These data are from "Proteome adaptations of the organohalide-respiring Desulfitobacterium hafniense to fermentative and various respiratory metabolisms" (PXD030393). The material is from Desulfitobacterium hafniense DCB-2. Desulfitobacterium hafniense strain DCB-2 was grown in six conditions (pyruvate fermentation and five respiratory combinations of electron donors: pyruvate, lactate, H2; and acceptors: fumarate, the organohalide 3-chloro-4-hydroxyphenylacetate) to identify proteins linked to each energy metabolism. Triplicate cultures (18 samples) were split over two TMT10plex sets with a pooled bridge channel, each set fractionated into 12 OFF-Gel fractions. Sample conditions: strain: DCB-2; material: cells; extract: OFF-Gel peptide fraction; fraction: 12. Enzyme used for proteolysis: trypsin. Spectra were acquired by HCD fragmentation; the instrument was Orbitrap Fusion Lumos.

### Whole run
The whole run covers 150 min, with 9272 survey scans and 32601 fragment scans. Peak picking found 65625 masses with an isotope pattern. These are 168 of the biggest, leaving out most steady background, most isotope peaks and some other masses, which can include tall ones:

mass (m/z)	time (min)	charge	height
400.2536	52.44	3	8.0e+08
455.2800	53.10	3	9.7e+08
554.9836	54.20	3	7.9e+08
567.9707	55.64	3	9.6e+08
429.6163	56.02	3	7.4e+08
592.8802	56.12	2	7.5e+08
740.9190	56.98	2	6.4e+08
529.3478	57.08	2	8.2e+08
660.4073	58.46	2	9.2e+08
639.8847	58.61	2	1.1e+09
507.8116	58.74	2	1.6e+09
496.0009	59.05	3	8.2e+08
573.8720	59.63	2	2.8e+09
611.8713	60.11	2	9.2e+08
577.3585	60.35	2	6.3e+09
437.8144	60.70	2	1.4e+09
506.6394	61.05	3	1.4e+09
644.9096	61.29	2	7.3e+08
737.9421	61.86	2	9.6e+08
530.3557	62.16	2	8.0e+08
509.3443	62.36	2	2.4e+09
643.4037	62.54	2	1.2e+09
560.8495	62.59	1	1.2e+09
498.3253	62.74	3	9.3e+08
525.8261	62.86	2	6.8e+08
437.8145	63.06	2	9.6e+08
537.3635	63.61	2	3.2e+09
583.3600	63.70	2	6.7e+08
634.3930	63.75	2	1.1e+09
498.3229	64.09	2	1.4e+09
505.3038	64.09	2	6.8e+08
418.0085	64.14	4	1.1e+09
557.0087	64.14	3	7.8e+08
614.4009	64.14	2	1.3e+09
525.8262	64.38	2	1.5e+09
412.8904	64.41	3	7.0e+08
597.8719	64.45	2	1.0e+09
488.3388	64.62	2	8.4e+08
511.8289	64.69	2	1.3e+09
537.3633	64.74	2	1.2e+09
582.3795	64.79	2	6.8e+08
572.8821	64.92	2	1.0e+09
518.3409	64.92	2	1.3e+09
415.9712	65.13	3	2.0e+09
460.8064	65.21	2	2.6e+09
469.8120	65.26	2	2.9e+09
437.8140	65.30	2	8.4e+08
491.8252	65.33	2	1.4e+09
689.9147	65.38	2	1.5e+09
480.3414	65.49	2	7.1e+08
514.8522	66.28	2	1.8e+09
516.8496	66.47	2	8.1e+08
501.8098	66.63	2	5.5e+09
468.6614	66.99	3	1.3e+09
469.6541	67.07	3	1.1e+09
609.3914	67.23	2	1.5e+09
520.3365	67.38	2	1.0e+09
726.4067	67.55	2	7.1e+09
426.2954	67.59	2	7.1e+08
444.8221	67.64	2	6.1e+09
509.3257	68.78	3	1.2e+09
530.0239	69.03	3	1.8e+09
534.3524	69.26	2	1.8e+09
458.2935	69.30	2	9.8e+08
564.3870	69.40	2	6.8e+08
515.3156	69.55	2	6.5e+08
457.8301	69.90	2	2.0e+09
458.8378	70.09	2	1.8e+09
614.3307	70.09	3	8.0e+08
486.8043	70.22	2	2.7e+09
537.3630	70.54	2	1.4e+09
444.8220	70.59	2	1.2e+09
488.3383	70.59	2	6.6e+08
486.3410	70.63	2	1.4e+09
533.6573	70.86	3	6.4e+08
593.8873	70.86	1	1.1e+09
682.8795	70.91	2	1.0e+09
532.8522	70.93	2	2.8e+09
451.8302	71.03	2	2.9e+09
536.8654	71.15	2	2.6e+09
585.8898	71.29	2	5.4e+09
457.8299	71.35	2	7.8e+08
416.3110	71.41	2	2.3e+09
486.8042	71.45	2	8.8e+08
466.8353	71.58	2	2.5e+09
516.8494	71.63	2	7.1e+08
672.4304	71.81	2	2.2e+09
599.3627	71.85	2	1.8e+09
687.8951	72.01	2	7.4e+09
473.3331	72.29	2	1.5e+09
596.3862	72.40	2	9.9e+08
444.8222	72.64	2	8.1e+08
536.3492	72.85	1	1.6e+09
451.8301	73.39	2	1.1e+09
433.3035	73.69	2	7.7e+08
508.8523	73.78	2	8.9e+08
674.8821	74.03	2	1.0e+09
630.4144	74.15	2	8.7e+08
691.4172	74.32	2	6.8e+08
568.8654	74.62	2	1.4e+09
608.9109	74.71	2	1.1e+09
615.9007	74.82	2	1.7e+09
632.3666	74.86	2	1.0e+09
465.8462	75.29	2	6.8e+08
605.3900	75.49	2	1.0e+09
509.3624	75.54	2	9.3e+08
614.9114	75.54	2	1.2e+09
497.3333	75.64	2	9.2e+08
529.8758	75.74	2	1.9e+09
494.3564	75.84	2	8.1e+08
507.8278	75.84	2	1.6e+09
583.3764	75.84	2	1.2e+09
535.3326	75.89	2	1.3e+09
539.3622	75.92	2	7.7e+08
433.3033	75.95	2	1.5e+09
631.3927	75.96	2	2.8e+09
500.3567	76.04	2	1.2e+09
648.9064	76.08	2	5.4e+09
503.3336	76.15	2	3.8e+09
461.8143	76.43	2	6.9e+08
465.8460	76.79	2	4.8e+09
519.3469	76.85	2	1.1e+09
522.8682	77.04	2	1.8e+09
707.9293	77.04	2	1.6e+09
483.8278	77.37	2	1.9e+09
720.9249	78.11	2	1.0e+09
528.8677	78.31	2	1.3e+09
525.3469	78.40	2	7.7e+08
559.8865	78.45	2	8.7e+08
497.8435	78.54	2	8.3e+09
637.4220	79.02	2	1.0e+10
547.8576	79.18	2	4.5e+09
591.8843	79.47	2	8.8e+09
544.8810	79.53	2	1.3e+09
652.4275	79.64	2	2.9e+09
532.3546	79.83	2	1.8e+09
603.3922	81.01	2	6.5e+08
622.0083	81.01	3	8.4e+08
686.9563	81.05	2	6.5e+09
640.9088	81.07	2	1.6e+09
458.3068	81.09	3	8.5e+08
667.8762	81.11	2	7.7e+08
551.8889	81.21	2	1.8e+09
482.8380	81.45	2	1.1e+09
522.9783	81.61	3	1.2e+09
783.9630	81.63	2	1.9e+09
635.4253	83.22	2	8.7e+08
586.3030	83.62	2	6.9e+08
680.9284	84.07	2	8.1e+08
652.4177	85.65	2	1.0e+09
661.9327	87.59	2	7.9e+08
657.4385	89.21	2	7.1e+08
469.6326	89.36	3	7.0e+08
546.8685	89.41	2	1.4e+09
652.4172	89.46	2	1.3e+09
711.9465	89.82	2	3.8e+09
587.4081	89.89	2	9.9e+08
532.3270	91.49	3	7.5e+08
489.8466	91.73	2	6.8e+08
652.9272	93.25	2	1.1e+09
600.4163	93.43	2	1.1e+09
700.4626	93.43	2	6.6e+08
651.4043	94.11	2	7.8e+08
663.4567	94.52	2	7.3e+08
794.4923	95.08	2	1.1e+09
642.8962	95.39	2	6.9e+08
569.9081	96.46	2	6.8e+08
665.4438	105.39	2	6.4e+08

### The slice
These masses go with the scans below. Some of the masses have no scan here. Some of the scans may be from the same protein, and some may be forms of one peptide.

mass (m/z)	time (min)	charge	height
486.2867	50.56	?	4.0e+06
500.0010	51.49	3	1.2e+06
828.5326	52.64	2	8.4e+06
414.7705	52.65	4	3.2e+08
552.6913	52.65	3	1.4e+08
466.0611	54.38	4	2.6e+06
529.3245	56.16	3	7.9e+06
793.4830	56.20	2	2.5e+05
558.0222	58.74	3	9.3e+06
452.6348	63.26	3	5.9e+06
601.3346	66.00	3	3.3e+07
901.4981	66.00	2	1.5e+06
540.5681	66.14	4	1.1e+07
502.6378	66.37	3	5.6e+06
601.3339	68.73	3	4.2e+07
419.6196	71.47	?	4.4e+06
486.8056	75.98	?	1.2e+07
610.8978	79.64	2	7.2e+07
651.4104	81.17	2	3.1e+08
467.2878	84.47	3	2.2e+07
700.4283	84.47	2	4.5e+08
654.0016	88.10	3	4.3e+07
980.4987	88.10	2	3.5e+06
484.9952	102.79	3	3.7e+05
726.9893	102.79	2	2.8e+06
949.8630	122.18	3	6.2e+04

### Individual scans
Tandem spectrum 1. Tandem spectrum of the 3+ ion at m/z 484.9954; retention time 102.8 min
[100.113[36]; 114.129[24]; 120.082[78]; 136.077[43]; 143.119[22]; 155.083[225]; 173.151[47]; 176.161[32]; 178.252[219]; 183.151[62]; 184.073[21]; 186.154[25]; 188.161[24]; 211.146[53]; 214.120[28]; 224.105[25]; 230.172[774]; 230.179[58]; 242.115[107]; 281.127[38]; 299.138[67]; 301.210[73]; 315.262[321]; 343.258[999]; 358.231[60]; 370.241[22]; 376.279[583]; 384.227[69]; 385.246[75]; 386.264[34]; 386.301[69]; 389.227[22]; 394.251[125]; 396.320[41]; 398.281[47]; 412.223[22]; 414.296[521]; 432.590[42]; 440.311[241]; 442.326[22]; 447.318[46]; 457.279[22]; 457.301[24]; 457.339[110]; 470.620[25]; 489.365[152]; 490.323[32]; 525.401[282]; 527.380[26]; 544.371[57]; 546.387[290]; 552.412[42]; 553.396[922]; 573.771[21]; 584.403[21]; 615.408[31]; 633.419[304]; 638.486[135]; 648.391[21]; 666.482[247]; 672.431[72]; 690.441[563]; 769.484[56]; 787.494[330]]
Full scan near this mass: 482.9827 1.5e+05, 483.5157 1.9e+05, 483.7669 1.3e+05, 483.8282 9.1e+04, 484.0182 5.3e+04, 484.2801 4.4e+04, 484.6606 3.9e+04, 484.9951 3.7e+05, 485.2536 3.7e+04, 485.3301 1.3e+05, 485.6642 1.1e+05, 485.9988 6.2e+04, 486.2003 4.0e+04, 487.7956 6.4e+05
Annotation: 376.279: y1, 489.365: y2, 546.387: y3, 633.419: y4, 690.441: y5, 787.494: y6, 394.251: y6++, 343.258: b1, 440.311: b2, 553.396: b3, 666.482: b4, 615.408: y4-H2O, 672.431: y5-H2O, 769.484: y6-H2O, 385.246: y6-H2O++, 315.262: a1, 525.401: a3, 638.486: a4, 155.083: int(PG), 183.151: int(PI-CO), 211.146: int(PI), 224.105: int(PGS-H2O), 242.115: int(PGS), 299.138: int(PGSG), 412.223: int(PGSGL), 230.172: whole tag
Candidate: [TMT6plex]-IPIIPGSGLK[TMT6plex], probability 0.99
From: Elongation factor Tu (tuf, B8G1W4)

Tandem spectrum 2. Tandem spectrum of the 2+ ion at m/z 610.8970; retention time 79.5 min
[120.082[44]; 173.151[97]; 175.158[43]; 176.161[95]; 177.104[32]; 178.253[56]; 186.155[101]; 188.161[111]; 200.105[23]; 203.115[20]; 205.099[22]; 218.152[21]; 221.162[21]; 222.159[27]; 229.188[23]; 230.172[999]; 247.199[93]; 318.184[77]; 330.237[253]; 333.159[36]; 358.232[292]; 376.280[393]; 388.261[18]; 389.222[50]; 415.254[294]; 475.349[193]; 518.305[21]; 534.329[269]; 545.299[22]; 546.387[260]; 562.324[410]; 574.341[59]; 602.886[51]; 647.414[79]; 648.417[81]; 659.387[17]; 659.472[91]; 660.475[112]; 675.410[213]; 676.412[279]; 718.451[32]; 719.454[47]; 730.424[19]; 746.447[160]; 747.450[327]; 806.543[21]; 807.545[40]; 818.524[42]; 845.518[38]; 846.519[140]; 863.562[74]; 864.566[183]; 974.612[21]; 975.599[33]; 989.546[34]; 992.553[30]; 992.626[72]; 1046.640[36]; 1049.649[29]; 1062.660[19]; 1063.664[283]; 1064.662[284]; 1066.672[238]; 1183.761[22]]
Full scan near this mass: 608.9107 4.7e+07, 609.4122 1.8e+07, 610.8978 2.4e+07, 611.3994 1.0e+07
Annotation: 376.280: y1, 475.349: y2, 546.387: y3, 659.472: y4, 330.237: y4++, 806.543: y5, 863.562: y6, 358.232: b1, 415.254: b2, 562.324: b3, 675.410: b4, 746.447: b5, 845.518: b6, 545.299: b3-NH3, 534.329: a3, 647.414: a4, 718.451: a5, 177.104: int(GF-CO), 205.099: int(GF), 318.184: int(GFI), 389.222: int(GFIA), 120.082: immonium F, 230.172: whole tag
Candidate: [TMT6plex]-QGFIAVK[TMT6plex], probability 0.99
From: 2-hydroxyglutaryl-CoA dehydratase D-component (Dhaf_3912, B8FSD9)

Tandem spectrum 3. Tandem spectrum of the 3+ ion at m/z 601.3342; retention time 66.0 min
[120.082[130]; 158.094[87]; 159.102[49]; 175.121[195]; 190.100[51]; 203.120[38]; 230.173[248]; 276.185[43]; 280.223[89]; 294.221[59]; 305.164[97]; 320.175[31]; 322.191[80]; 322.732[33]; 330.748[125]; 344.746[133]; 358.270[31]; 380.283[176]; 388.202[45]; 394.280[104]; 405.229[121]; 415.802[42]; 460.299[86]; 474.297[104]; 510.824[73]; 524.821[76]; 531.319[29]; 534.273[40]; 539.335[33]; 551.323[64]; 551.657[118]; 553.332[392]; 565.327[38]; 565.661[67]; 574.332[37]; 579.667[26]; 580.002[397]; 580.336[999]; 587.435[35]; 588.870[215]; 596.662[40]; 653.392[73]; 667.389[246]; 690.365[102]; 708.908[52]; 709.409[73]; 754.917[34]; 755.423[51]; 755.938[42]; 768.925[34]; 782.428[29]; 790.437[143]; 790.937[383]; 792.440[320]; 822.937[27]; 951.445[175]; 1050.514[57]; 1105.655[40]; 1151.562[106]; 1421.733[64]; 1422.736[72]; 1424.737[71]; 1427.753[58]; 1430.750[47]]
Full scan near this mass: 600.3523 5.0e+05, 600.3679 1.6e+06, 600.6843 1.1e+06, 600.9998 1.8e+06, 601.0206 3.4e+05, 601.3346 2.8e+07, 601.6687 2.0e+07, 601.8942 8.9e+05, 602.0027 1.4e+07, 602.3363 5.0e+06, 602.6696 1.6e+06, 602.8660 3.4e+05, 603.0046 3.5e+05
Annotation: 175.121: y1, 322.191: y2, 587.435: b1, 294.221: b1++, 344.746: b2++, 394.280: b3++, 474.297: b4++, 524.821: b5++, 1105.655: b6, 553.332: b6++, 667.389: b8++, 158.094: y1-NH3, 305.164: y2-NH3, 405.229: y3-CH4SO, 534.273: y4-CH4SO, 690.365: y6-CH4SO, 951.445: y8-CH4SO, 1050.514: y9-CH4SO, 1151.562: y10-CH4SO, 580.002: precursor-CH4SO+++, 120.082: immonium F, 230.173: whole tag
Candidate: [TMT6plex]-K[TMT6plex]TVC[Carbamidomethyl]TGVEM[Oxidation]FR, probability 0.99
From: Elongation factor Tu (tuf, B8G1W4)

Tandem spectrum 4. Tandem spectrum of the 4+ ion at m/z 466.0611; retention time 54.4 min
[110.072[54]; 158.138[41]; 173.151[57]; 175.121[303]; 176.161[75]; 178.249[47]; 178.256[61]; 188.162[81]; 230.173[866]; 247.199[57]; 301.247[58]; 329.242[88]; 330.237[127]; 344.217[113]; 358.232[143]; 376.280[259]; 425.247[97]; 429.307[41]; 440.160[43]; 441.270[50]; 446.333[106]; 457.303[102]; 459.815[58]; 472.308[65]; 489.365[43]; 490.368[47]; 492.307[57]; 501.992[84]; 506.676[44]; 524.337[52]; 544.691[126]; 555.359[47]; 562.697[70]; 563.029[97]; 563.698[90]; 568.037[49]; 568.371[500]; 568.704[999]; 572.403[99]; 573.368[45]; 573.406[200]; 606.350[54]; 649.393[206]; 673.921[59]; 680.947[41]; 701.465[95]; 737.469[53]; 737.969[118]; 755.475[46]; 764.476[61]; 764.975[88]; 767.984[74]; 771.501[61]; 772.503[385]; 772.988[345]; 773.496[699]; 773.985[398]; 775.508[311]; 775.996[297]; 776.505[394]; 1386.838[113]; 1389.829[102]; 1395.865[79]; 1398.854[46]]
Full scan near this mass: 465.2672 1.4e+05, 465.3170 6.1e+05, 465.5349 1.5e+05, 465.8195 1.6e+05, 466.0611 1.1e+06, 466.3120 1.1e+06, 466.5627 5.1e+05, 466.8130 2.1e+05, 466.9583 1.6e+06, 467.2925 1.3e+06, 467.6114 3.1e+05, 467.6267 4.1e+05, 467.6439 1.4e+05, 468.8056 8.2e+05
Annotation: 376.280: y1, 459.815: y4++, 524.337: y5++, 506.676: y7+++, 344.217: b1, 457.303: b2, 472.308: b4++, 429.307: a2, 230.173: whole tag
Candidate: [TMT6plex]-NLK[TMT6plex]EQGK[TMT6plex]K[TMT6plex], probability 0.90
From: 2-hydroxyglutaryl-CoA dehydratase D-component (Dhaf_3912, B8FSD9)

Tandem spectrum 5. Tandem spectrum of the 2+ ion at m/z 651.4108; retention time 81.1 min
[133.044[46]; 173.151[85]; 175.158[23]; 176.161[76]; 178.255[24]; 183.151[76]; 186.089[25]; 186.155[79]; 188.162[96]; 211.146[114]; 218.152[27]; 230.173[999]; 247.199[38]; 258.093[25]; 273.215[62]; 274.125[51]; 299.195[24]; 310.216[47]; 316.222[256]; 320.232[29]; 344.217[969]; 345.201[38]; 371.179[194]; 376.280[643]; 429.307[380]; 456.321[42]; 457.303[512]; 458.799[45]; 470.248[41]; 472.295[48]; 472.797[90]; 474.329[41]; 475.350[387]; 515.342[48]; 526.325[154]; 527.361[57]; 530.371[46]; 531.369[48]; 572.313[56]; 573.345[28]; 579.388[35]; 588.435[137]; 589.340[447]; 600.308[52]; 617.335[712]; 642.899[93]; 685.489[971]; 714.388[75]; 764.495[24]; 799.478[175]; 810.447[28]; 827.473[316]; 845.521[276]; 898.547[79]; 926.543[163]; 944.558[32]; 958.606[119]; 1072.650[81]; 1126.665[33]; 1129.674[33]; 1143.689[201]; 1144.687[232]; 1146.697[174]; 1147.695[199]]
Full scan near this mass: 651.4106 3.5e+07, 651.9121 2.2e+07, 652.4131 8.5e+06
Annotation: 376.280: y1, 475.350: y2, 588.435: y3, 685.489: y4, 845.521: y5, 958.606: y6, 344.217: b1, 457.303: b2, 617.335: b3, 714.388: b4, 827.473: b5, 926.543: b6, 600.308: b3-NH3, 810.447: b5-NH3, 316.222: a1, 429.307: a2, 589.340: a3, 799.478: a5, 898.547: a6, 642.899: precursor-NH3++, 183.151: int(PL-CO), 211.146: int(PL), 258.093: int(C[Carbamidomethyl]P), 274.125: int(LC[Carbamidomethyl]), 310.216: int(PLV), 371.179: int(LC[Carbamidomethyl]P), 470.248: int(C[Carbamidomethyl]PLV), 133.044: immonium C(cam), 230.173: whole tag
Candidate: [TMT6plex]-NLC[Carbamidomethyl]PLVK[TMT6plex], probability 0.99
From: 2-hydroxyglutaryl-CoA dehydratase D-component (Dhaf_3912, B8FSD9)

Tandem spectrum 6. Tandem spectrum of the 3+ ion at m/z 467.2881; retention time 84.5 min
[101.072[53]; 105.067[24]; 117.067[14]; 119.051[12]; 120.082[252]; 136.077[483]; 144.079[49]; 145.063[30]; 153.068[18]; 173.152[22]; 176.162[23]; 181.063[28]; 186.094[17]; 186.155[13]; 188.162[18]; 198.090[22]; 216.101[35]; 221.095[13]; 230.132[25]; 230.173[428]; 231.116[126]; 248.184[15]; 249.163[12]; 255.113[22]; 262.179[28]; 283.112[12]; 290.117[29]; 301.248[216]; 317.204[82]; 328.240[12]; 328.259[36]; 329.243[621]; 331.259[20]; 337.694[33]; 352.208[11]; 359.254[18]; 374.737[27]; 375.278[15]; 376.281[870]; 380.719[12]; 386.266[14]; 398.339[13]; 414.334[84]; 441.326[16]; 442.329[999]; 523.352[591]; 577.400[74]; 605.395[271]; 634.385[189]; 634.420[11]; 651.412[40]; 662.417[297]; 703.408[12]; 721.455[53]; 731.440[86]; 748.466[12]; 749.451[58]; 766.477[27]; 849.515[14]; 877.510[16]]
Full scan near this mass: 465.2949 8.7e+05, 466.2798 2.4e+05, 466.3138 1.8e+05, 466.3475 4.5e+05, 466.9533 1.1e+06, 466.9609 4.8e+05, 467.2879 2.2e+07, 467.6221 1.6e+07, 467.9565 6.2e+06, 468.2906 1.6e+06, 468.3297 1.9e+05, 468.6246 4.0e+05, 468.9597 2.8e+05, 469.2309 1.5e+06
Annotation: 376.281: y1, 523.352: y2, 262.179: y2++, 651.412: y3, 329.243: b1, 442.329: b2, 605.395: b3, 662.417: b4, 749.451: b5, 877.510: b6, 359.254: y1-NH3, 634.385: y3-NH3, 731.440: b5-H2O, 301.248: a1, 414.334: a2, 577.400: a3, 634.420: a4, 721.455: a5, 849.515: a6, 117.067: int(GS-CO), 145.063: int(GS), 198.090: int(SQ-H2O), 216.101: int(SQ), 221.095: int(YG), 101.072: immonium Q, 120.082: immonium F, 136.077: immonium Y, 230.173: whole tag
Candidate: [TMT6plex]-VLYGSQFK[TMT6plex], probability 0.99
From: 2-hydroxyglutaryl-CoA dehydratase D-component (Dhaf_3912, B8FSD9)

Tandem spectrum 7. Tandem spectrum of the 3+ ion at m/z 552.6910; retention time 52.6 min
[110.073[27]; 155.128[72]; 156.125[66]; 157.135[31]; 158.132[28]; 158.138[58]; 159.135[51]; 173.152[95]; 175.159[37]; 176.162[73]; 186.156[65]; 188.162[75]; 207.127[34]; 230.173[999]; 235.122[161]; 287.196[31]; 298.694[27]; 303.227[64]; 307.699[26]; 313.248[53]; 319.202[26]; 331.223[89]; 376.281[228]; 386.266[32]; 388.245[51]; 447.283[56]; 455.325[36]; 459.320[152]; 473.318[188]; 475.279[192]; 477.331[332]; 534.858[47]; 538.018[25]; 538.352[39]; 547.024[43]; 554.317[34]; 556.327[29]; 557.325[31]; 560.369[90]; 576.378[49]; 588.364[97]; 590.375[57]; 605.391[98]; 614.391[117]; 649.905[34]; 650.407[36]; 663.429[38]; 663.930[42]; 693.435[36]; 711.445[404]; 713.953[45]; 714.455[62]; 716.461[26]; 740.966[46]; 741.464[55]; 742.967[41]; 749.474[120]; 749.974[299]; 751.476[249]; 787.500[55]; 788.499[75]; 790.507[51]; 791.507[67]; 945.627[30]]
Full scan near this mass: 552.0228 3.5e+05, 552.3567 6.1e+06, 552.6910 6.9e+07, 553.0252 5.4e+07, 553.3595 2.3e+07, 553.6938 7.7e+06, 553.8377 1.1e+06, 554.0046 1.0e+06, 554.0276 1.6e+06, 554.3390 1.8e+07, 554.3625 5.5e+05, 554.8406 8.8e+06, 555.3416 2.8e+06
Annotation: 376.281: y1, 477.331: y2, 614.391: y3, 307.699: y3++, 711.445: y4, 534.858: y5++, 663.429: y8++, 331.223: b1, 388.245: b2, 475.279: b3, 588.364: b4, 945.627: b5, 473.318: b5++, 590.375: b7++, 459.320: y2-H2O, 298.694: y3-H2O++, 693.435: y4-H2O, 303.227: a1, 447.283: a3, 560.369: a4, 110.073: immonium H, 230.173: whole tag, 663.930: y8++ isotope
Candidate: [TMT6plex]-TGSIK[TMT6plex]PHTK[TMT6plex], probability 0.99
From: Elongation factor Tu (tuf, B8G1W4)

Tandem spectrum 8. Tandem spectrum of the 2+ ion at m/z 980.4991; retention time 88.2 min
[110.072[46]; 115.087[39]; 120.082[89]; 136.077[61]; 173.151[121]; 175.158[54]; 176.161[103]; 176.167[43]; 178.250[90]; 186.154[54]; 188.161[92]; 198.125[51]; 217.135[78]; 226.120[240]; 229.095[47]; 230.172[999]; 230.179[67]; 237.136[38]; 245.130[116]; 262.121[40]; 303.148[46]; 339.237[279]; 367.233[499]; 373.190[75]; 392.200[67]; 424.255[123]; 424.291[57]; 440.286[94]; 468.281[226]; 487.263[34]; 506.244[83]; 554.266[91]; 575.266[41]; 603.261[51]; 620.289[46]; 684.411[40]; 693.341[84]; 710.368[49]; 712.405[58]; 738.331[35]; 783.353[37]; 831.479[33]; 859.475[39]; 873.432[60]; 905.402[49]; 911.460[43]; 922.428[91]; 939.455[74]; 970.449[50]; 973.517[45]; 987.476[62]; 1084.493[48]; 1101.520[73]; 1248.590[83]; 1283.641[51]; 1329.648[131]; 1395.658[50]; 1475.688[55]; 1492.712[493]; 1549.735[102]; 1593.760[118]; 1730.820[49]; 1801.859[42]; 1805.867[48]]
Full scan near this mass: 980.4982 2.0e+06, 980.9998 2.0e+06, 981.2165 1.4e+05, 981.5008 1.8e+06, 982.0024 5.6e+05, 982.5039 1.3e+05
Annotation: 554.266: y4, 710.368: y5, 873.432: y6, 987.476: y7, 1101.520: y8, 1248.590: y9, 1395.658: y10, 1492.712: y11, 1593.760: y12, 367.233: b1, 468.281: b2, 712.405: b4, 859.475: b5, 973.517: b6, 487.263: b6++, 693.341: y5-NH3, 970.449: y7-NH3, 1084.493: y8-NH3, 1475.688: y11-NH3, 339.237: a1, 440.286: a2, 684.411: a4, 831.479: a5, 198.125: int(PQ-CO), 217.135: int(PF-CO), 226.120: int(PQ), 229.095: int(NN), 245.130: int(PF), 262.121: int(FN), 373.190: int(PQF), 392.200: int(PFF), 506.244: int(PFFN), 620.289: int(PFFNN), 783.353: int(PFFNNY), 110.072: immonium H, 120.082: immonium F, 136.077: immonium Y, 230.172: whole tag
Candidate: [TMT6plex]-HTPFFNNYRPQFY, probability 0.99
From: Elongation factor Tu (tuf, B8G1W4)

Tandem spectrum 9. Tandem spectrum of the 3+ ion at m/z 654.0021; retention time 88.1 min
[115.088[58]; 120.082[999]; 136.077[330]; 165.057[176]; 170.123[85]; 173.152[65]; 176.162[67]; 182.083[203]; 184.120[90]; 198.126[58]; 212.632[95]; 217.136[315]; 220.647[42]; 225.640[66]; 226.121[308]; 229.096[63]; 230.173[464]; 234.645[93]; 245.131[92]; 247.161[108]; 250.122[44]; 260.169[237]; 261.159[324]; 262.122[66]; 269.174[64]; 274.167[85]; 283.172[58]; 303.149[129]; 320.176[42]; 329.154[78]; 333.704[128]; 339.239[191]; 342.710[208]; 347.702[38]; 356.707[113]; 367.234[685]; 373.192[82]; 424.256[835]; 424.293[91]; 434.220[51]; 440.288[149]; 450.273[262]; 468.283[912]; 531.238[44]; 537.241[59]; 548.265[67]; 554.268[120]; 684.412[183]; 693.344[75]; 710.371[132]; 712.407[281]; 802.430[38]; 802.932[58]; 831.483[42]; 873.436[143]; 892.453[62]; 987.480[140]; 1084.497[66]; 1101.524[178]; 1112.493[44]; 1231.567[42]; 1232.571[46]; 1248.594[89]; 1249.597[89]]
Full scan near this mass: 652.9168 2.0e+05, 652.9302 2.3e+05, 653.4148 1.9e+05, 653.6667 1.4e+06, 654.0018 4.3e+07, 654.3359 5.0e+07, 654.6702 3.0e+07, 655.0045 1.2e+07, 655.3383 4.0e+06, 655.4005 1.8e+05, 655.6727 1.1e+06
The same neutral mass as scan 8, at another charge and at about the same time. Shared peaks include that scan's b2, b4, y4, y5, y6, y7, y8 and y9.
Annotation: 182.083: y1, 329.154: y2, 554.268: y4, 710.371: y5, 873.436: y6, 987.480: y7, 1101.524: y8, 1248.594: y9, 367.234: b1, 184.120: b1++, 468.283: b2, 234.645: b2++, 283.172: b3++, 712.407: b4, 356.707: b4++, 537.241: y4-NH3, 693.344: y5-NH3, 1084.497: y8-NH3, 1231.567: y9-NH3, 450.273: b2-H2O, 225.640: b2-H2O++, 274.167: b3-H2O++, 347.702: b4-H2O++, 339.239: a1, 440.288: a2, 684.412: a4, 198.126: int(PQ-CO), 217.136: int(PF-CO), 226.121: int(PQ), 229.096: int(NN), 245.131: int(PF), 262.122: int(FN), 320.176: int(YR), 373.192: int(PQF), 434.220: int(NYR), 548.265: int(NNYR), 120.082: immonium F, 136.077: immonium Y, 230.173: whole tag, 1232.571: y9-NH3 isotope, 1249.597: y9 isotope
Candidate: [TMT6plex]-HTPFFNNYRPQFY, probability 0.99
From: Elongation factor Tu (tuf, B8G1W4)

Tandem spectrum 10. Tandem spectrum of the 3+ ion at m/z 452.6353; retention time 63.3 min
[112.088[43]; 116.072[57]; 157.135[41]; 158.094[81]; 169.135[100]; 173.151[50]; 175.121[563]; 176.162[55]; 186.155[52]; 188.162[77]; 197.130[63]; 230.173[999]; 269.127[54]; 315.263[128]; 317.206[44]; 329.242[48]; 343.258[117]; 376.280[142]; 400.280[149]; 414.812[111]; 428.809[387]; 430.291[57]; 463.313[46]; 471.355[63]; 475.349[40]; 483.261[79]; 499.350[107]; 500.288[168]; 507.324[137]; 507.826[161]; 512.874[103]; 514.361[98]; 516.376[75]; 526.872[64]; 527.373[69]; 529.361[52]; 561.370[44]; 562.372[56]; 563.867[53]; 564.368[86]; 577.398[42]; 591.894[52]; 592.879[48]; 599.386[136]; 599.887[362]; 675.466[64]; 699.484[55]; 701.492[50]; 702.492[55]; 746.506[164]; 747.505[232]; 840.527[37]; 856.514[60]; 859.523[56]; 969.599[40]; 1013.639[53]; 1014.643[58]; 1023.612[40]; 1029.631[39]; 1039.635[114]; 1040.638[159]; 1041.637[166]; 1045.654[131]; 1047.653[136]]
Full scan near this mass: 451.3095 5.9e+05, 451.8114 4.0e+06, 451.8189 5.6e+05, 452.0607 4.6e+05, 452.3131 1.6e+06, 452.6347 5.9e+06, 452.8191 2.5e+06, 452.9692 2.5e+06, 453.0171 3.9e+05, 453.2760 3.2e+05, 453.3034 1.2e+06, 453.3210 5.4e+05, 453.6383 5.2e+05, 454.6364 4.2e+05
Annotation: 175.121: y1, 500.288: y4, 1013.639: y7, 507.324: y7++, 343.258: b1, 400.280: b2, 499.350: b3, 428.809: b4++, 526.872: b6++, 158.094: y1-NH3, 483.261: y4-NH3, 840.527: y5-NH3, 315.263: a1, 471.355: a3, 514.361: int(GVK[TMT6plex]), 112.088: immonium R-NH3, 230.173: whole tag, 507.826: y7++ isotope, 527.373: b6++ isotope, 1014.643: y7 isotope
Candidate: [TMT6plex]-IGVK[TMT6plex]PVER, probability 0.99
From: 2-hydroxyglutaryl-CoA dehydratase D-component (Dhaf_3912, B8FSD9)

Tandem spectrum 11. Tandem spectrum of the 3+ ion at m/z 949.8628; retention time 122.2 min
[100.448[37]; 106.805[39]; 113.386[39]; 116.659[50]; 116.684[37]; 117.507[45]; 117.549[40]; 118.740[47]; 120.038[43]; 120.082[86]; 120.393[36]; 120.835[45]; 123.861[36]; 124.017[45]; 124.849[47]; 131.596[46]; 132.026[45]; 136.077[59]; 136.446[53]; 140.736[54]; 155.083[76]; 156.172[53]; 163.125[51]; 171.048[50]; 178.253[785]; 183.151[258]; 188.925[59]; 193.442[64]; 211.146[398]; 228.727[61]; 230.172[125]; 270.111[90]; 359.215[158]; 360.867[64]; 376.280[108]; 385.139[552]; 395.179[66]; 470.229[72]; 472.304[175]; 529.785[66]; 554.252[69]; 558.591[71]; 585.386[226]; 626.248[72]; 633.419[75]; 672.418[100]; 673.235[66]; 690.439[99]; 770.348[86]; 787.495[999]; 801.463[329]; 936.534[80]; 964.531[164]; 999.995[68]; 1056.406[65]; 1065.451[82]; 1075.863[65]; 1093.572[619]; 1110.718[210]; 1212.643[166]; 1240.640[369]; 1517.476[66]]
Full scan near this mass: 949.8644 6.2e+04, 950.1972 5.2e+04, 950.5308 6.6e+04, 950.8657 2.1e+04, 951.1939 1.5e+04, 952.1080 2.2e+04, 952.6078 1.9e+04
Compared with scan 1, the neutral mass is about 1394.60 Da heavier. Recurring here: scan 1's y1, y4, y5 and y6.
Annotation: 376.280: y1, 633.419: y4, 690.439: y5, 787.495: y6, 1110.718: y9, 359.215: b1, 472.304: b2, 585.386: b3, 672.418: b4, 801.463: b5, 964.531: b6, 1093.572: b7, 1240.640: b8, 936.534: a6, 1212.643: a8, 155.083: int(PG), 183.151: int(IP-CO), 211.146: int(IP), 270.111: int(PGD), 385.139: int(PGDD), 120.082: immonium F, 136.077: immonium Y, 230.172: whole tag
Candidate: [TMT6plex]-ELLSEYEFPGDDIPIIPGSGLK[TMT6plex], probability 0.99
From: Elongation factor Tu (tuf, B8G1W4)

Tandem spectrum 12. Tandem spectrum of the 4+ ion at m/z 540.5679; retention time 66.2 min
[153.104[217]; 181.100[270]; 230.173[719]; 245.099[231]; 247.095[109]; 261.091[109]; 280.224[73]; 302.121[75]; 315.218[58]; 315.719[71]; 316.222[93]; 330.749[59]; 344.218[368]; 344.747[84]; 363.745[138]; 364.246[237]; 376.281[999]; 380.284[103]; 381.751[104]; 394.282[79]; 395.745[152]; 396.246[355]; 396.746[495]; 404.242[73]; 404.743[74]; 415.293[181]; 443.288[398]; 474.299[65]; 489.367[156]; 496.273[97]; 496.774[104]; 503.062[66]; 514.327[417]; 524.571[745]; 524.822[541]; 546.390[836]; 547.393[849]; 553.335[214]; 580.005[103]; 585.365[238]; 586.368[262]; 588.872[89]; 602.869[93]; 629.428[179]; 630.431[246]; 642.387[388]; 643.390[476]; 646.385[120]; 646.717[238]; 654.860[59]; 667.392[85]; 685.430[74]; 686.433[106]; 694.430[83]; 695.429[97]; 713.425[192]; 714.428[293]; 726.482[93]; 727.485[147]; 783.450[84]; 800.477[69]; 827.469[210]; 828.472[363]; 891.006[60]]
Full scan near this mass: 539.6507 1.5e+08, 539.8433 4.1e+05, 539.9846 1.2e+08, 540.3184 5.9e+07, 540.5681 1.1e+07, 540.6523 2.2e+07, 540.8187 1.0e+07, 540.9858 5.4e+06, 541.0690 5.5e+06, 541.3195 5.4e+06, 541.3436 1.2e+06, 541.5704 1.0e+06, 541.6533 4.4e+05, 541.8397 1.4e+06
Relative to scan 3, this peptide measures about 357.26 Da heavier. Recurring here: scan 3's b2++, b3++, b4++, b5++, b6++ and b8++.
Annotation: 376.281: y1, 344.747: b2++, 394.282: b3++, 474.299: b4++, 524.822: b5++, 553.335: b6++, 602.869: b7++, 667.392: b8++, 524.571: precursor-CH4SO++++, 230.173: whole tag
Candidate: [TMT6plex]-K[TMT6plex]TVC[Carbamidomethyl]TGVEM[Oxidation]FRK[TMT6plex], probability 0.90
From: Elongation factor Tu (tuf, B8G1W4)

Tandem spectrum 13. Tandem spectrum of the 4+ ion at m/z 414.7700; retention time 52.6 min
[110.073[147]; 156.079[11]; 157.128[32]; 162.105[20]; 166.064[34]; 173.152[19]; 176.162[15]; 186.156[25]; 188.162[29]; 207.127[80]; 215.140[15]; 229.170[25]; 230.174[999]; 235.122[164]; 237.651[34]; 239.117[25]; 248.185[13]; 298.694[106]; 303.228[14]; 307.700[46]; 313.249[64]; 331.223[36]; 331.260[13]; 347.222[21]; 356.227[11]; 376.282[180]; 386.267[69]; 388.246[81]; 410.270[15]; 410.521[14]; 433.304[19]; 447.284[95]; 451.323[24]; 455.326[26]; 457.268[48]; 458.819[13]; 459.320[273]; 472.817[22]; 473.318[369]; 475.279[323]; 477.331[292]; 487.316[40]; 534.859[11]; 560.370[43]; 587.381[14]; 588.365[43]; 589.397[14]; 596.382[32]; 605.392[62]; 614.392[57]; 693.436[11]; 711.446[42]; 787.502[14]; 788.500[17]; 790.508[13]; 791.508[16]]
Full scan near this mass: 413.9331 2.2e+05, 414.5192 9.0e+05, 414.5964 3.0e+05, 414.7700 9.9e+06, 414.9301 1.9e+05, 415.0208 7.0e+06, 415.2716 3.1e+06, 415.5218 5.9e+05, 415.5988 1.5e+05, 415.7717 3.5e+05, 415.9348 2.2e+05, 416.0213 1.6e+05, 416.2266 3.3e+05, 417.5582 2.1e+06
Same neutral mass as scan 7, in a different charge state and at about the same time. The peaks in common include that scan's b4, b5++, y1, y2, y3, y3++, y4 and y5++.
Annotation: 376.282: y1, 477.331: y2, 614.392: y3, 307.700: y3++, 711.446: y4, 356.227: y4++, 534.859: y5++, 331.223: b1, 388.246: b2, 475.279: b3, 588.365: b4, 473.318: b5++, 459.320: y2-H2O, 596.382: y3-H2O, 298.694: y3-H2O++, 693.436: y4-H2O, 347.222: y4-H2O++, 457.268: b3-H2O, 303.228: a1, 447.284: a3, 560.370: a4, 410.270: precursor-H2O++++, 410.521: precursor-NH3++++, 207.127: int(PH-CO), 235.122: int(PH), 239.117: int(HT), 455.326: int(K[TMT6plex]P), 110.073: immonium H, 230.174: whole tag
Candidate: [TMT6plex]-TGSIK[TMT6plex]PHTK[TMT6plex], probability 0.99
From: Elongation factor Tu (tuf, B8G1W4)

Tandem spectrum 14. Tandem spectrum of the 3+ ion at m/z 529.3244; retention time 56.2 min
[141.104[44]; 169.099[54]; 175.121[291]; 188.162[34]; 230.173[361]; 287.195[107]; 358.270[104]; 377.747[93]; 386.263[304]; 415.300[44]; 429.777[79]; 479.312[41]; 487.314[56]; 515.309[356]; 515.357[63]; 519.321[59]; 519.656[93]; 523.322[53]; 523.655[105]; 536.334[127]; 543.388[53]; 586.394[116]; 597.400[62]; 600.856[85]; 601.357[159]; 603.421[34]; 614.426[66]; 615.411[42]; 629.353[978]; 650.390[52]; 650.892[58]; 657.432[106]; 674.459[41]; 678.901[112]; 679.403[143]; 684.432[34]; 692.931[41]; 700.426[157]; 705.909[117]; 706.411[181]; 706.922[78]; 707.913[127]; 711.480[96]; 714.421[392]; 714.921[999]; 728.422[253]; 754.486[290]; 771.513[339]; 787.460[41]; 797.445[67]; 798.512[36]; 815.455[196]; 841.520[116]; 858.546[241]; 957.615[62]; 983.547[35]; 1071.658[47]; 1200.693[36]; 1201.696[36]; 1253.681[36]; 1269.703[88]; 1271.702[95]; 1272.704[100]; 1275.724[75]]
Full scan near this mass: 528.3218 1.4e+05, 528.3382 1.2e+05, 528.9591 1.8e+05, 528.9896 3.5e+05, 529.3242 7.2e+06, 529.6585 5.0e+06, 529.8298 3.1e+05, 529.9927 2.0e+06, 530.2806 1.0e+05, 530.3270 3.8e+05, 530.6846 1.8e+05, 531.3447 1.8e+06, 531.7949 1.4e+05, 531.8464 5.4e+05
Annotation: 175.121: y1, 603.421: y3, 674.459: y4, 771.513: y5, 858.546: y6, 429.777: y6++, 957.615: y7, 479.312: y7++, 1071.658: y8, 536.334: y8++, 600.856: y9++, 650.390: y10++, 287.195: b1, 386.263: b2, 515.309: b3, 629.353: b4, 728.422: b5, 815.455: b6, 983.547: b8, 515.357: y2-NH3, 586.394: y3-NH3, 657.432: y4-NH3, 754.486: y5-NH3, 377.747: y5-NH3++, 841.520: y6-NH3, 797.445: b6-H2O, 358.270: a2, 487.314: a3, 601.357: a4, 700.426: a5, 787.460: a6, 523.322: precursor-H2O+++, 523.655: precursor-NH3+++, 141.104: int(PA-CO), 169.099: int(PA), 597.400: int(PAAK[TMT6plex]), 230.173: whole tag, 650.892: y10++ isotope
Candidate: [TMT6plex]-GVENVSPAAK[TMT6plex]R, probability 0.99
From: 2-hydroxyglutaryl-CoA dehydratase D-component (Dhaf_3912, B8FSD9)

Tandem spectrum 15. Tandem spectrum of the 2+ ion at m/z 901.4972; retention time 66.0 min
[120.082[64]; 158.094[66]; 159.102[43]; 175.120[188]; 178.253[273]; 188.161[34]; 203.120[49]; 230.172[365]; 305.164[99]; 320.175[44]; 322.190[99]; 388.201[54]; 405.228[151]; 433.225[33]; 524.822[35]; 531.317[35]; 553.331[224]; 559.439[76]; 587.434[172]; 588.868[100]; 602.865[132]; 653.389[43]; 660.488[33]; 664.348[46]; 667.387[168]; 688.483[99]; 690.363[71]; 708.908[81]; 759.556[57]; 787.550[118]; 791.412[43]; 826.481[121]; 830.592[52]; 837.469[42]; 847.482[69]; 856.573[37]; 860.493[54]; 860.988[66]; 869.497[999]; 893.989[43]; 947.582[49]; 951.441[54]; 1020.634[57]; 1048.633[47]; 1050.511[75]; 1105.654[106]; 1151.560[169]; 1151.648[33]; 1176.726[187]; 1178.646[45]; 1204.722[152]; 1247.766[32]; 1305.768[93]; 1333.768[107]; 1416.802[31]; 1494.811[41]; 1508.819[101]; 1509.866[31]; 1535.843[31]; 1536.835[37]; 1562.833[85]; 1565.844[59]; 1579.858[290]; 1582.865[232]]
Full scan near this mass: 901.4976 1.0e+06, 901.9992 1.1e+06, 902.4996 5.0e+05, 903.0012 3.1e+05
Same neutral mass as scan 3, in a different charge state and at about the same time. The peaks in common include that scan's b1, b5++, b6, b6++, b8++, y1 and y2.
Annotation: 175.120: y1, 322.190: y2, 587.434: b1, 688.483: b2, 787.550: b3, 947.582: b4, 1048.633: b5, 524.822: b5++, 1105.654: b6, 553.331: b6++, 1204.722: b7, 602.865: b7++, 1333.768: b8, 667.387: b8++, 158.094: y1-NH3, 305.164: y2-NH3, 405.228: y3-CH4SO, 690.363: y6-CH4SO, 791.412: y7-CH4SO, 951.441: y8-CH4SO, 1050.511: y9-CH4SO, 1151.560: y10-CH4SO, 1416.802: b9-CH4SO, 559.439: a1, 660.488: a2, 759.556: a3, 1020.634: a5, 1176.726: a7, 1305.768: a8, 869.497: precursor-CH4SO++, 120.082: immonium F, 230.172: whole tag
Candidate: [TMT6plex]-K[TMT6plex]TVC[Carbamidomethyl]TGVEM[Oxidation]FR, probability 0.99
From: Elongation factor Tu (tuf, B8G1W4)

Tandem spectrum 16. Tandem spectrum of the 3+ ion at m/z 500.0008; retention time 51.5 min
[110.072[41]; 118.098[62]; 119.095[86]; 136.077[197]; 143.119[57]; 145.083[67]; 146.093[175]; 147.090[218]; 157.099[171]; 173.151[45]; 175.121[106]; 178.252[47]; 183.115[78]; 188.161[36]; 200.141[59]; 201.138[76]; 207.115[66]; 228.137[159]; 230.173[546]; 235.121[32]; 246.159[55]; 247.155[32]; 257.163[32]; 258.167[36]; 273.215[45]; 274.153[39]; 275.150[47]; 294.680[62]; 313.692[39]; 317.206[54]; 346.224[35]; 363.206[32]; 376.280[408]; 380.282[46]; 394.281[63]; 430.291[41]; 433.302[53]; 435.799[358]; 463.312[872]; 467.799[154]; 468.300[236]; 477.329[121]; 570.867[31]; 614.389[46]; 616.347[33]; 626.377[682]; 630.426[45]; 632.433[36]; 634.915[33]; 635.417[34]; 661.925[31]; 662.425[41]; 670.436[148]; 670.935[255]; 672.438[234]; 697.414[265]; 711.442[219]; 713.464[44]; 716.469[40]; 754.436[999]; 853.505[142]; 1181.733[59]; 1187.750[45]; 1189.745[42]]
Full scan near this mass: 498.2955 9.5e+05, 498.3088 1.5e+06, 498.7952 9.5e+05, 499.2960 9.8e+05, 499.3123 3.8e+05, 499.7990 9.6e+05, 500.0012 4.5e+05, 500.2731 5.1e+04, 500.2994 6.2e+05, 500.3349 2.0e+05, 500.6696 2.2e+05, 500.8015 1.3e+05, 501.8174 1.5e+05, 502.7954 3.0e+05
Against scan 13, this peptide measures about 158.07 Da lighter. Shared peaks include that scan's y1, y2, y3 and y4. Moved by the same mass, divided by the ion's charge: that scan's b3 to 317.206 (b1 here), b4 to 430.291 (b2 here), b5++ to 394.281 (b3++ here).
Annotation: 376.280: y1, 477.329: y2, 614.389: y3, 711.442: y4, 317.206: b1, 430.291: b2, 394.281: b3++, 110.072: immonium H, 230.173: whole tag
Candidate: [TMT6plex]-SIK[TMT6plex]PHTK[TMT6plex], probability 0.90
From: Elongation factor Tu (tuf, B8G1W4)

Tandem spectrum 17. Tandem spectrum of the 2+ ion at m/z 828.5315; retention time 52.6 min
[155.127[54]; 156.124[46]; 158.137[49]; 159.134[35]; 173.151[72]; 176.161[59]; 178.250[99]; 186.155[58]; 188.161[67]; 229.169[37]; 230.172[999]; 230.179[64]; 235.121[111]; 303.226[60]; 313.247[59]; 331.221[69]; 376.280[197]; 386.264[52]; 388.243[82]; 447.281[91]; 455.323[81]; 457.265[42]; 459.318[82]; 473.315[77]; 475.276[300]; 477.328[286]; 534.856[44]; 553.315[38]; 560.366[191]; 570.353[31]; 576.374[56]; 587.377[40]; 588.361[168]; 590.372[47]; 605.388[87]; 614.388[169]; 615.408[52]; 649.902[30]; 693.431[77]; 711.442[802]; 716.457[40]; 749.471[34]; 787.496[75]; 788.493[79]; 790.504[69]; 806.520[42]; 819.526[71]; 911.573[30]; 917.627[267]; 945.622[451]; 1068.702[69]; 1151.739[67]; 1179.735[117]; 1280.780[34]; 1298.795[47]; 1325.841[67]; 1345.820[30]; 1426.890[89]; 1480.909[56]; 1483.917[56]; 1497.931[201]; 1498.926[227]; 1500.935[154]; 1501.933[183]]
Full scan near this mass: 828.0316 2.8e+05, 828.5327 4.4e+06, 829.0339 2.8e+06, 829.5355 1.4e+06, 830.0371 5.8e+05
The same neutral mass as scan 13, at another charge and at about the same time. The peaks in common include that scan's b3, b4, b5++, y1, y2, y3, y4 and y5++.
Annotation: 376.280: y1, 477.328: y2, 614.388: y3, 711.442: y4, 1068.702: y5, 534.856: y5++, 1325.841: y8, 331.221: b1, 388.243: b2, 475.276: b3, 588.361: b4, 945.622: b5, 473.315: b5++, 1179.735: b7, 590.372: b7++, 1280.780: b8, 459.318: y2-H2O, 693.431: y4-H2O, 457.265: b3-H2O, 570.353: b4-H2O, 303.226: a1, 447.281: a3, 560.366: a4, 917.627: a5, 1151.739: a7, 819.526: precursor-H2O++, 235.121: int(PH), 455.323: int(K[TMT6plex]P), 615.408: int(GSIK[TMT6plex]), 230.172: whole tag
Candidate: [TMT6plex]-TGSIK[TMT6plex]PHTK[TMT6plex], probability 0.99
From: Elongation factor Tu (tuf, B8G1W4)

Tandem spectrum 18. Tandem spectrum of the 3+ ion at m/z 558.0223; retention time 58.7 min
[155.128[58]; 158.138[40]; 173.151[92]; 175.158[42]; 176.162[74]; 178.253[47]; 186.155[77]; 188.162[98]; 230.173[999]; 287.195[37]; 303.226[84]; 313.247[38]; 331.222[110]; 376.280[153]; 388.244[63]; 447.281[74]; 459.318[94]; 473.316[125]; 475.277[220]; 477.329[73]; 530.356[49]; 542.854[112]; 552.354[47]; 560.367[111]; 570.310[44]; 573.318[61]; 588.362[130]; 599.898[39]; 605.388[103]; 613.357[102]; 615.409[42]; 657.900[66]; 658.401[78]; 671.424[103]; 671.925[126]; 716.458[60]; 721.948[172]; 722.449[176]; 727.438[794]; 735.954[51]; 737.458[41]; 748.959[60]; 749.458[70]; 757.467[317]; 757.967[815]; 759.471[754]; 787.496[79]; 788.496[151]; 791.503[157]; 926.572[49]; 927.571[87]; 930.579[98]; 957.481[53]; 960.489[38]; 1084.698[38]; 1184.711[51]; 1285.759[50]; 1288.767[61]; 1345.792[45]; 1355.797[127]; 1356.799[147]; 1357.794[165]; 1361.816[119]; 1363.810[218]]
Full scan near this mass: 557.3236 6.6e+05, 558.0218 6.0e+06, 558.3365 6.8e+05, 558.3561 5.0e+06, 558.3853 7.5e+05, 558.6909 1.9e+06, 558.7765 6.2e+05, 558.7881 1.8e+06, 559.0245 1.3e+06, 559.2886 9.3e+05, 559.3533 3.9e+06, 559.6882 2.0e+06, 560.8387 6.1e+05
Annotation: 376.280: y1, 477.329: y2, 727.438: y4, 1084.698: y5, 542.854: y5++, 671.424: y8++, 331.222: b1, 388.244: b2, 475.277: b3, 588.362: b4, 473.316: b5++, 459.318: y2-H2O, 613.357: y3-NH3, 303.226: a1, 447.281: a3, 560.367: a4, 615.409: int(GSIK[TMT6plex]), 230.173: whole tag, 671.925: y8++ isotope
Candidate: [TMT6plex]-TGSIK[TMT6plex]PH[Oxidation]TK[TMT6plex], probability 0.45; else [TMT6plex]-TGSIK[TMT6plex]P[Oxidation]HTK[TMT6plex], probability 0.30
From: Elongation factor Tu (tuf, B8G1W4), if the peptide is right

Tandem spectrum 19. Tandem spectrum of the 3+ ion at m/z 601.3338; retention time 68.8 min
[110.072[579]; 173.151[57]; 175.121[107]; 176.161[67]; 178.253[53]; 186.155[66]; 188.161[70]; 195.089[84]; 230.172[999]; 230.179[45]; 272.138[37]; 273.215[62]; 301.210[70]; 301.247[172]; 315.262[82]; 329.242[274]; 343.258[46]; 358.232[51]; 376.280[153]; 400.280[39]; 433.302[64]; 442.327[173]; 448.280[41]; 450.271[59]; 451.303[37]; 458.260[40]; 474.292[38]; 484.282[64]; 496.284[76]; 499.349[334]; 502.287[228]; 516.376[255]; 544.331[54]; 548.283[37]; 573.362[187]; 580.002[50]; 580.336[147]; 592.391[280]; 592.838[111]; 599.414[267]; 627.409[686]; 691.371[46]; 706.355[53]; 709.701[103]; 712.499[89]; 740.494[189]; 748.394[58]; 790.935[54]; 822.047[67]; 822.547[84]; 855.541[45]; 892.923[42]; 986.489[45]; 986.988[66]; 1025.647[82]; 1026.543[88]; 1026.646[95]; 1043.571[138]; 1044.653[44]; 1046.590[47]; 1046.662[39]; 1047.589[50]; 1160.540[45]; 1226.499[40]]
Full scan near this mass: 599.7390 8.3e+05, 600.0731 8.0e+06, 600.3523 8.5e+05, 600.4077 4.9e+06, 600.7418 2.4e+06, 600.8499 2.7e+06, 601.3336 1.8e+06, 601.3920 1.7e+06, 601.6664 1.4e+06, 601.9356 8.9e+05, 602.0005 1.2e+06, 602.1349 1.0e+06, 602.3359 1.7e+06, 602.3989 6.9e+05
Annotation: 376.280: y1, 691.371: b4, 748.394: b5, 230.172: whole tag
Candidate: [TMT6plex]-TVC[Carbamidomethyl]TGVEM[Oxidation]FRK[TMT6plex], probability 0.90
From: Elongation factor Tu (tuf, B8G1W4)

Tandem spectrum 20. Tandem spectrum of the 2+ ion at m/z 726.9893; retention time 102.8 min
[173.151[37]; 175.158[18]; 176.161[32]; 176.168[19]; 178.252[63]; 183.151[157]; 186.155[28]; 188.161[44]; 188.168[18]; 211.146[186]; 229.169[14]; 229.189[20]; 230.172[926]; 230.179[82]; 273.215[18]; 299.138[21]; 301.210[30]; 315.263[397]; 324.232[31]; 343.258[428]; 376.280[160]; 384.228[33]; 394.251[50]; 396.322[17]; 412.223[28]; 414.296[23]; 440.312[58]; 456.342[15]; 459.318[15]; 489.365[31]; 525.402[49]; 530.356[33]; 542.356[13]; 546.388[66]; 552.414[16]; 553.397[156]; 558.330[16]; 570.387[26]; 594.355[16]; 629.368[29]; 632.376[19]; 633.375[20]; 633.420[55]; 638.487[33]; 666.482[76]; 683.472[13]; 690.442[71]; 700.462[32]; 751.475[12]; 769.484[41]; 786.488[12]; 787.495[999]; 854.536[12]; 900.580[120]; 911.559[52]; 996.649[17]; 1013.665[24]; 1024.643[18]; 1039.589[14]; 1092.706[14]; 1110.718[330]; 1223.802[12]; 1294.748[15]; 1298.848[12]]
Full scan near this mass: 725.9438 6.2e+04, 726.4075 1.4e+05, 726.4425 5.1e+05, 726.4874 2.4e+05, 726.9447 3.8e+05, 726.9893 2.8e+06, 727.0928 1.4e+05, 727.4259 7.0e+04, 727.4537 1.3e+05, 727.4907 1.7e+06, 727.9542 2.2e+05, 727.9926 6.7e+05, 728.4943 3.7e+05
The same neutral mass as scan 1, in a different charge state and at about the same time. The peaks in common include scan 1's b4, y1, y2, y3, y4, y5, y6 and y6++.
Annotation: 376.280: y1, 489.365: y2, 546.388: y3, 633.420: y4, 690.442: y5, 787.495: y6, 394.251: y6++, 900.580: y7, 1013.665: y8, 1110.718: y9, 343.258: b1, 440.312: b2, 553.397: b3, 666.482: b4, 769.484: y6-H2O, 1092.706: y9-H2O, 315.263: a1, 525.402: a3, 638.487: a4, 183.151: int(PI-CO), 211.146: int(PI), 299.138: int(PGSG), 324.232: int(PII), 412.223: int(PGSGL), 230.172: whole tag
Candidate: [TMT6plex]-IPIIPGSGLK[TMT6plex], probability 0.99
From: Elongation factor Tu (tuf, B8G1W4)

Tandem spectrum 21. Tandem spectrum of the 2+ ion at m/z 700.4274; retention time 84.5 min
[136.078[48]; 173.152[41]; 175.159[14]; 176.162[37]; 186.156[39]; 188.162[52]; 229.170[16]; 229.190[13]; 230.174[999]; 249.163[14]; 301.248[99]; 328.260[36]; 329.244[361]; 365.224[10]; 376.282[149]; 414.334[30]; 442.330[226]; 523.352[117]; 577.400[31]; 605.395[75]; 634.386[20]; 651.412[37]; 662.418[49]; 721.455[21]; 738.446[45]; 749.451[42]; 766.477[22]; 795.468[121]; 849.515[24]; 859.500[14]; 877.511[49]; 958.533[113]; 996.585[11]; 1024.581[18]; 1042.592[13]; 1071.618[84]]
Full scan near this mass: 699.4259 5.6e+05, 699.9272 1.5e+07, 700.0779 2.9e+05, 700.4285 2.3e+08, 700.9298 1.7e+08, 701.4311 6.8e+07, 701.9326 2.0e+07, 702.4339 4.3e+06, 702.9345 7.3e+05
The same neutral mass as scan 6, at another charge and at about the same time. Recurring here: that scan's b2, b3, b4, b5, b6, y1, y2 and y3.
Annotation: 376.282: y1, 523.352: y2, 651.412: y3, 738.446: y4, 795.468: y5, 958.533: y6, 1071.618: y7, 329.244: b1, 442.330: b2, 605.395: b3, 662.418: b4, 749.451: b5, 877.511: b6, 1024.581: b7, 634.386: y3-NH3, 859.500: b6-H2O, 301.248: a1, 414.334: a2, 577.400: a3, 721.455: a5, 849.515: a6, 996.585: a7, 136.078: immonium Y, 230.174: whole tag
Candidate: [TMT6plex]-VLYGSQFK[TMT6plex], probability 0.99
From: 2-hydroxyglutaryl-CoA dehydratase D-component (Dhaf_3912, B8FSD9)

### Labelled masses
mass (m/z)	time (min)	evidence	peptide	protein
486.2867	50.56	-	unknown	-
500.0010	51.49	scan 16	[TMT6plex]-SIK[TMT6plex]PHTK[TMT6plex]	tuf
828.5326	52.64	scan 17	[TMT6plex]-TGSIK[TMT6plex]PHTK[TMT6plex]	tuf
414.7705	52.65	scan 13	[TMT6plex]-TGSIK[TMT6plex]PHTK[TMT6plex]	tuf
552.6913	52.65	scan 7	[TMT6plex]-TGSIK[TMT6plex]PHTK[TMT6plex]	tuf
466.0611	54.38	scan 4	[TMT6plex]-NLK[TMT6plex]EQGK[TMT6plex]K[TMT6plex]	2-hydroxyglutaryl-CoA dehydratase D-component (B8FSD9)
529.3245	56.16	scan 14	[TMT6plex]-GVENVSPAAK[TMT6plex]R	2-hydroxyglutaryl-CoA dehydratase D-component (B8FSD9)
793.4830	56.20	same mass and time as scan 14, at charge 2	[TMT6plex]-GVENVSPAAK[TMT6plex]R	2-hydroxyglutaryl-CoA dehydratase D-component (B8FSD9)
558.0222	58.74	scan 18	[TMT6plex]-TGSIK[TMT6plex]PH[Oxidation]TK[TMT6plex] (only a guess)	tuf, if the peptide is right
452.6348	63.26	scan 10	[TMT6plex]-IGVK[TMT6plex]PVER	2-hydroxyglutaryl-CoA dehydratase D-component (B8FSD9)
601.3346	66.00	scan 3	[TMT6plex]-K[TMT6plex]TVC[Carbamidomethyl]TGVEM[Oxidation]FR	tuf
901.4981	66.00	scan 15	[TMT6plex]-K[TMT6plex]TVC[Carbamidomethyl]TGVEM[Oxidation]FR	tuf
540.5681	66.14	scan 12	[TMT6plex]-K[TMT6plex]TVC[Carbamidomethyl]TGVEM[Oxidation]FRK[TMT6plex]	tuf
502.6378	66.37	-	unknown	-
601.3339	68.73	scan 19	[TMT6plex]-TVC[Carbamidomethyl]TGVEM[Oxidation]FRK[TMT6plex]	tuf
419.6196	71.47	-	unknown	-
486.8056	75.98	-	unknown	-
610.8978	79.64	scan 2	[TMT6plex]-QGFIAVK[TMT6plex]	2-hydroxyglutaryl-CoA dehydratase D-component (B8FSD9)
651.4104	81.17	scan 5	[TMT6plex]-NLC[Carbamidomethyl]PLVK[TMT6plex]	2-hydroxyglutaryl-CoA dehydratase D-component (B8FSD9)
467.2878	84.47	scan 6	[TMT6plex]-VLYGSQFK[TMT6plex]	2-hydroxyglutaryl-CoA dehydratase D-component (B8FSD9)
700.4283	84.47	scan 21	[TMT6plex]-VLYGSQFK[TMT6plex]	2-hydroxyglutaryl-CoA dehydratase D-component (B8FSD9)
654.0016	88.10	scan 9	[TMT6plex]-HTPFFNNYRPQFY	tuf
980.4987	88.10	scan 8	[TMT6plex]-HTPFFNNYRPQFY	tuf
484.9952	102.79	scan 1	[TMT6plex]-IPIIPGSGLK[TMT6plex]	tuf
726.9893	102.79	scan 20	[TMT6plex]-IPIIPGSGLK[TMT6plex]	tuf
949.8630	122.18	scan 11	[TMT6plex]-ELLSEYEFPGDDIPIIPGSGLK[TMT6plex]	tuf

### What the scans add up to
- Scans 1, 3, 7, 8, 9, 11, 12, 13, 15, 16, 17, 19 and 20: 8 peptides of Elongation factor Tu (tuf, B8G1W4). These scans cover residues 156-177, 259-270, 302-310 and 326-338 of its 400 residues. Scan 18 may belong here too.
- Scans 2, 4, 5, 6, 10, 14 and 21: 6 peptides of 2-hydroxyglutaryl-CoA dehydratase D-component (Dhaf_3912, B8FSD9). These scans cover residues 19-33, 75-81, 201-208, 232-242 and 275-282 of its 384 residues.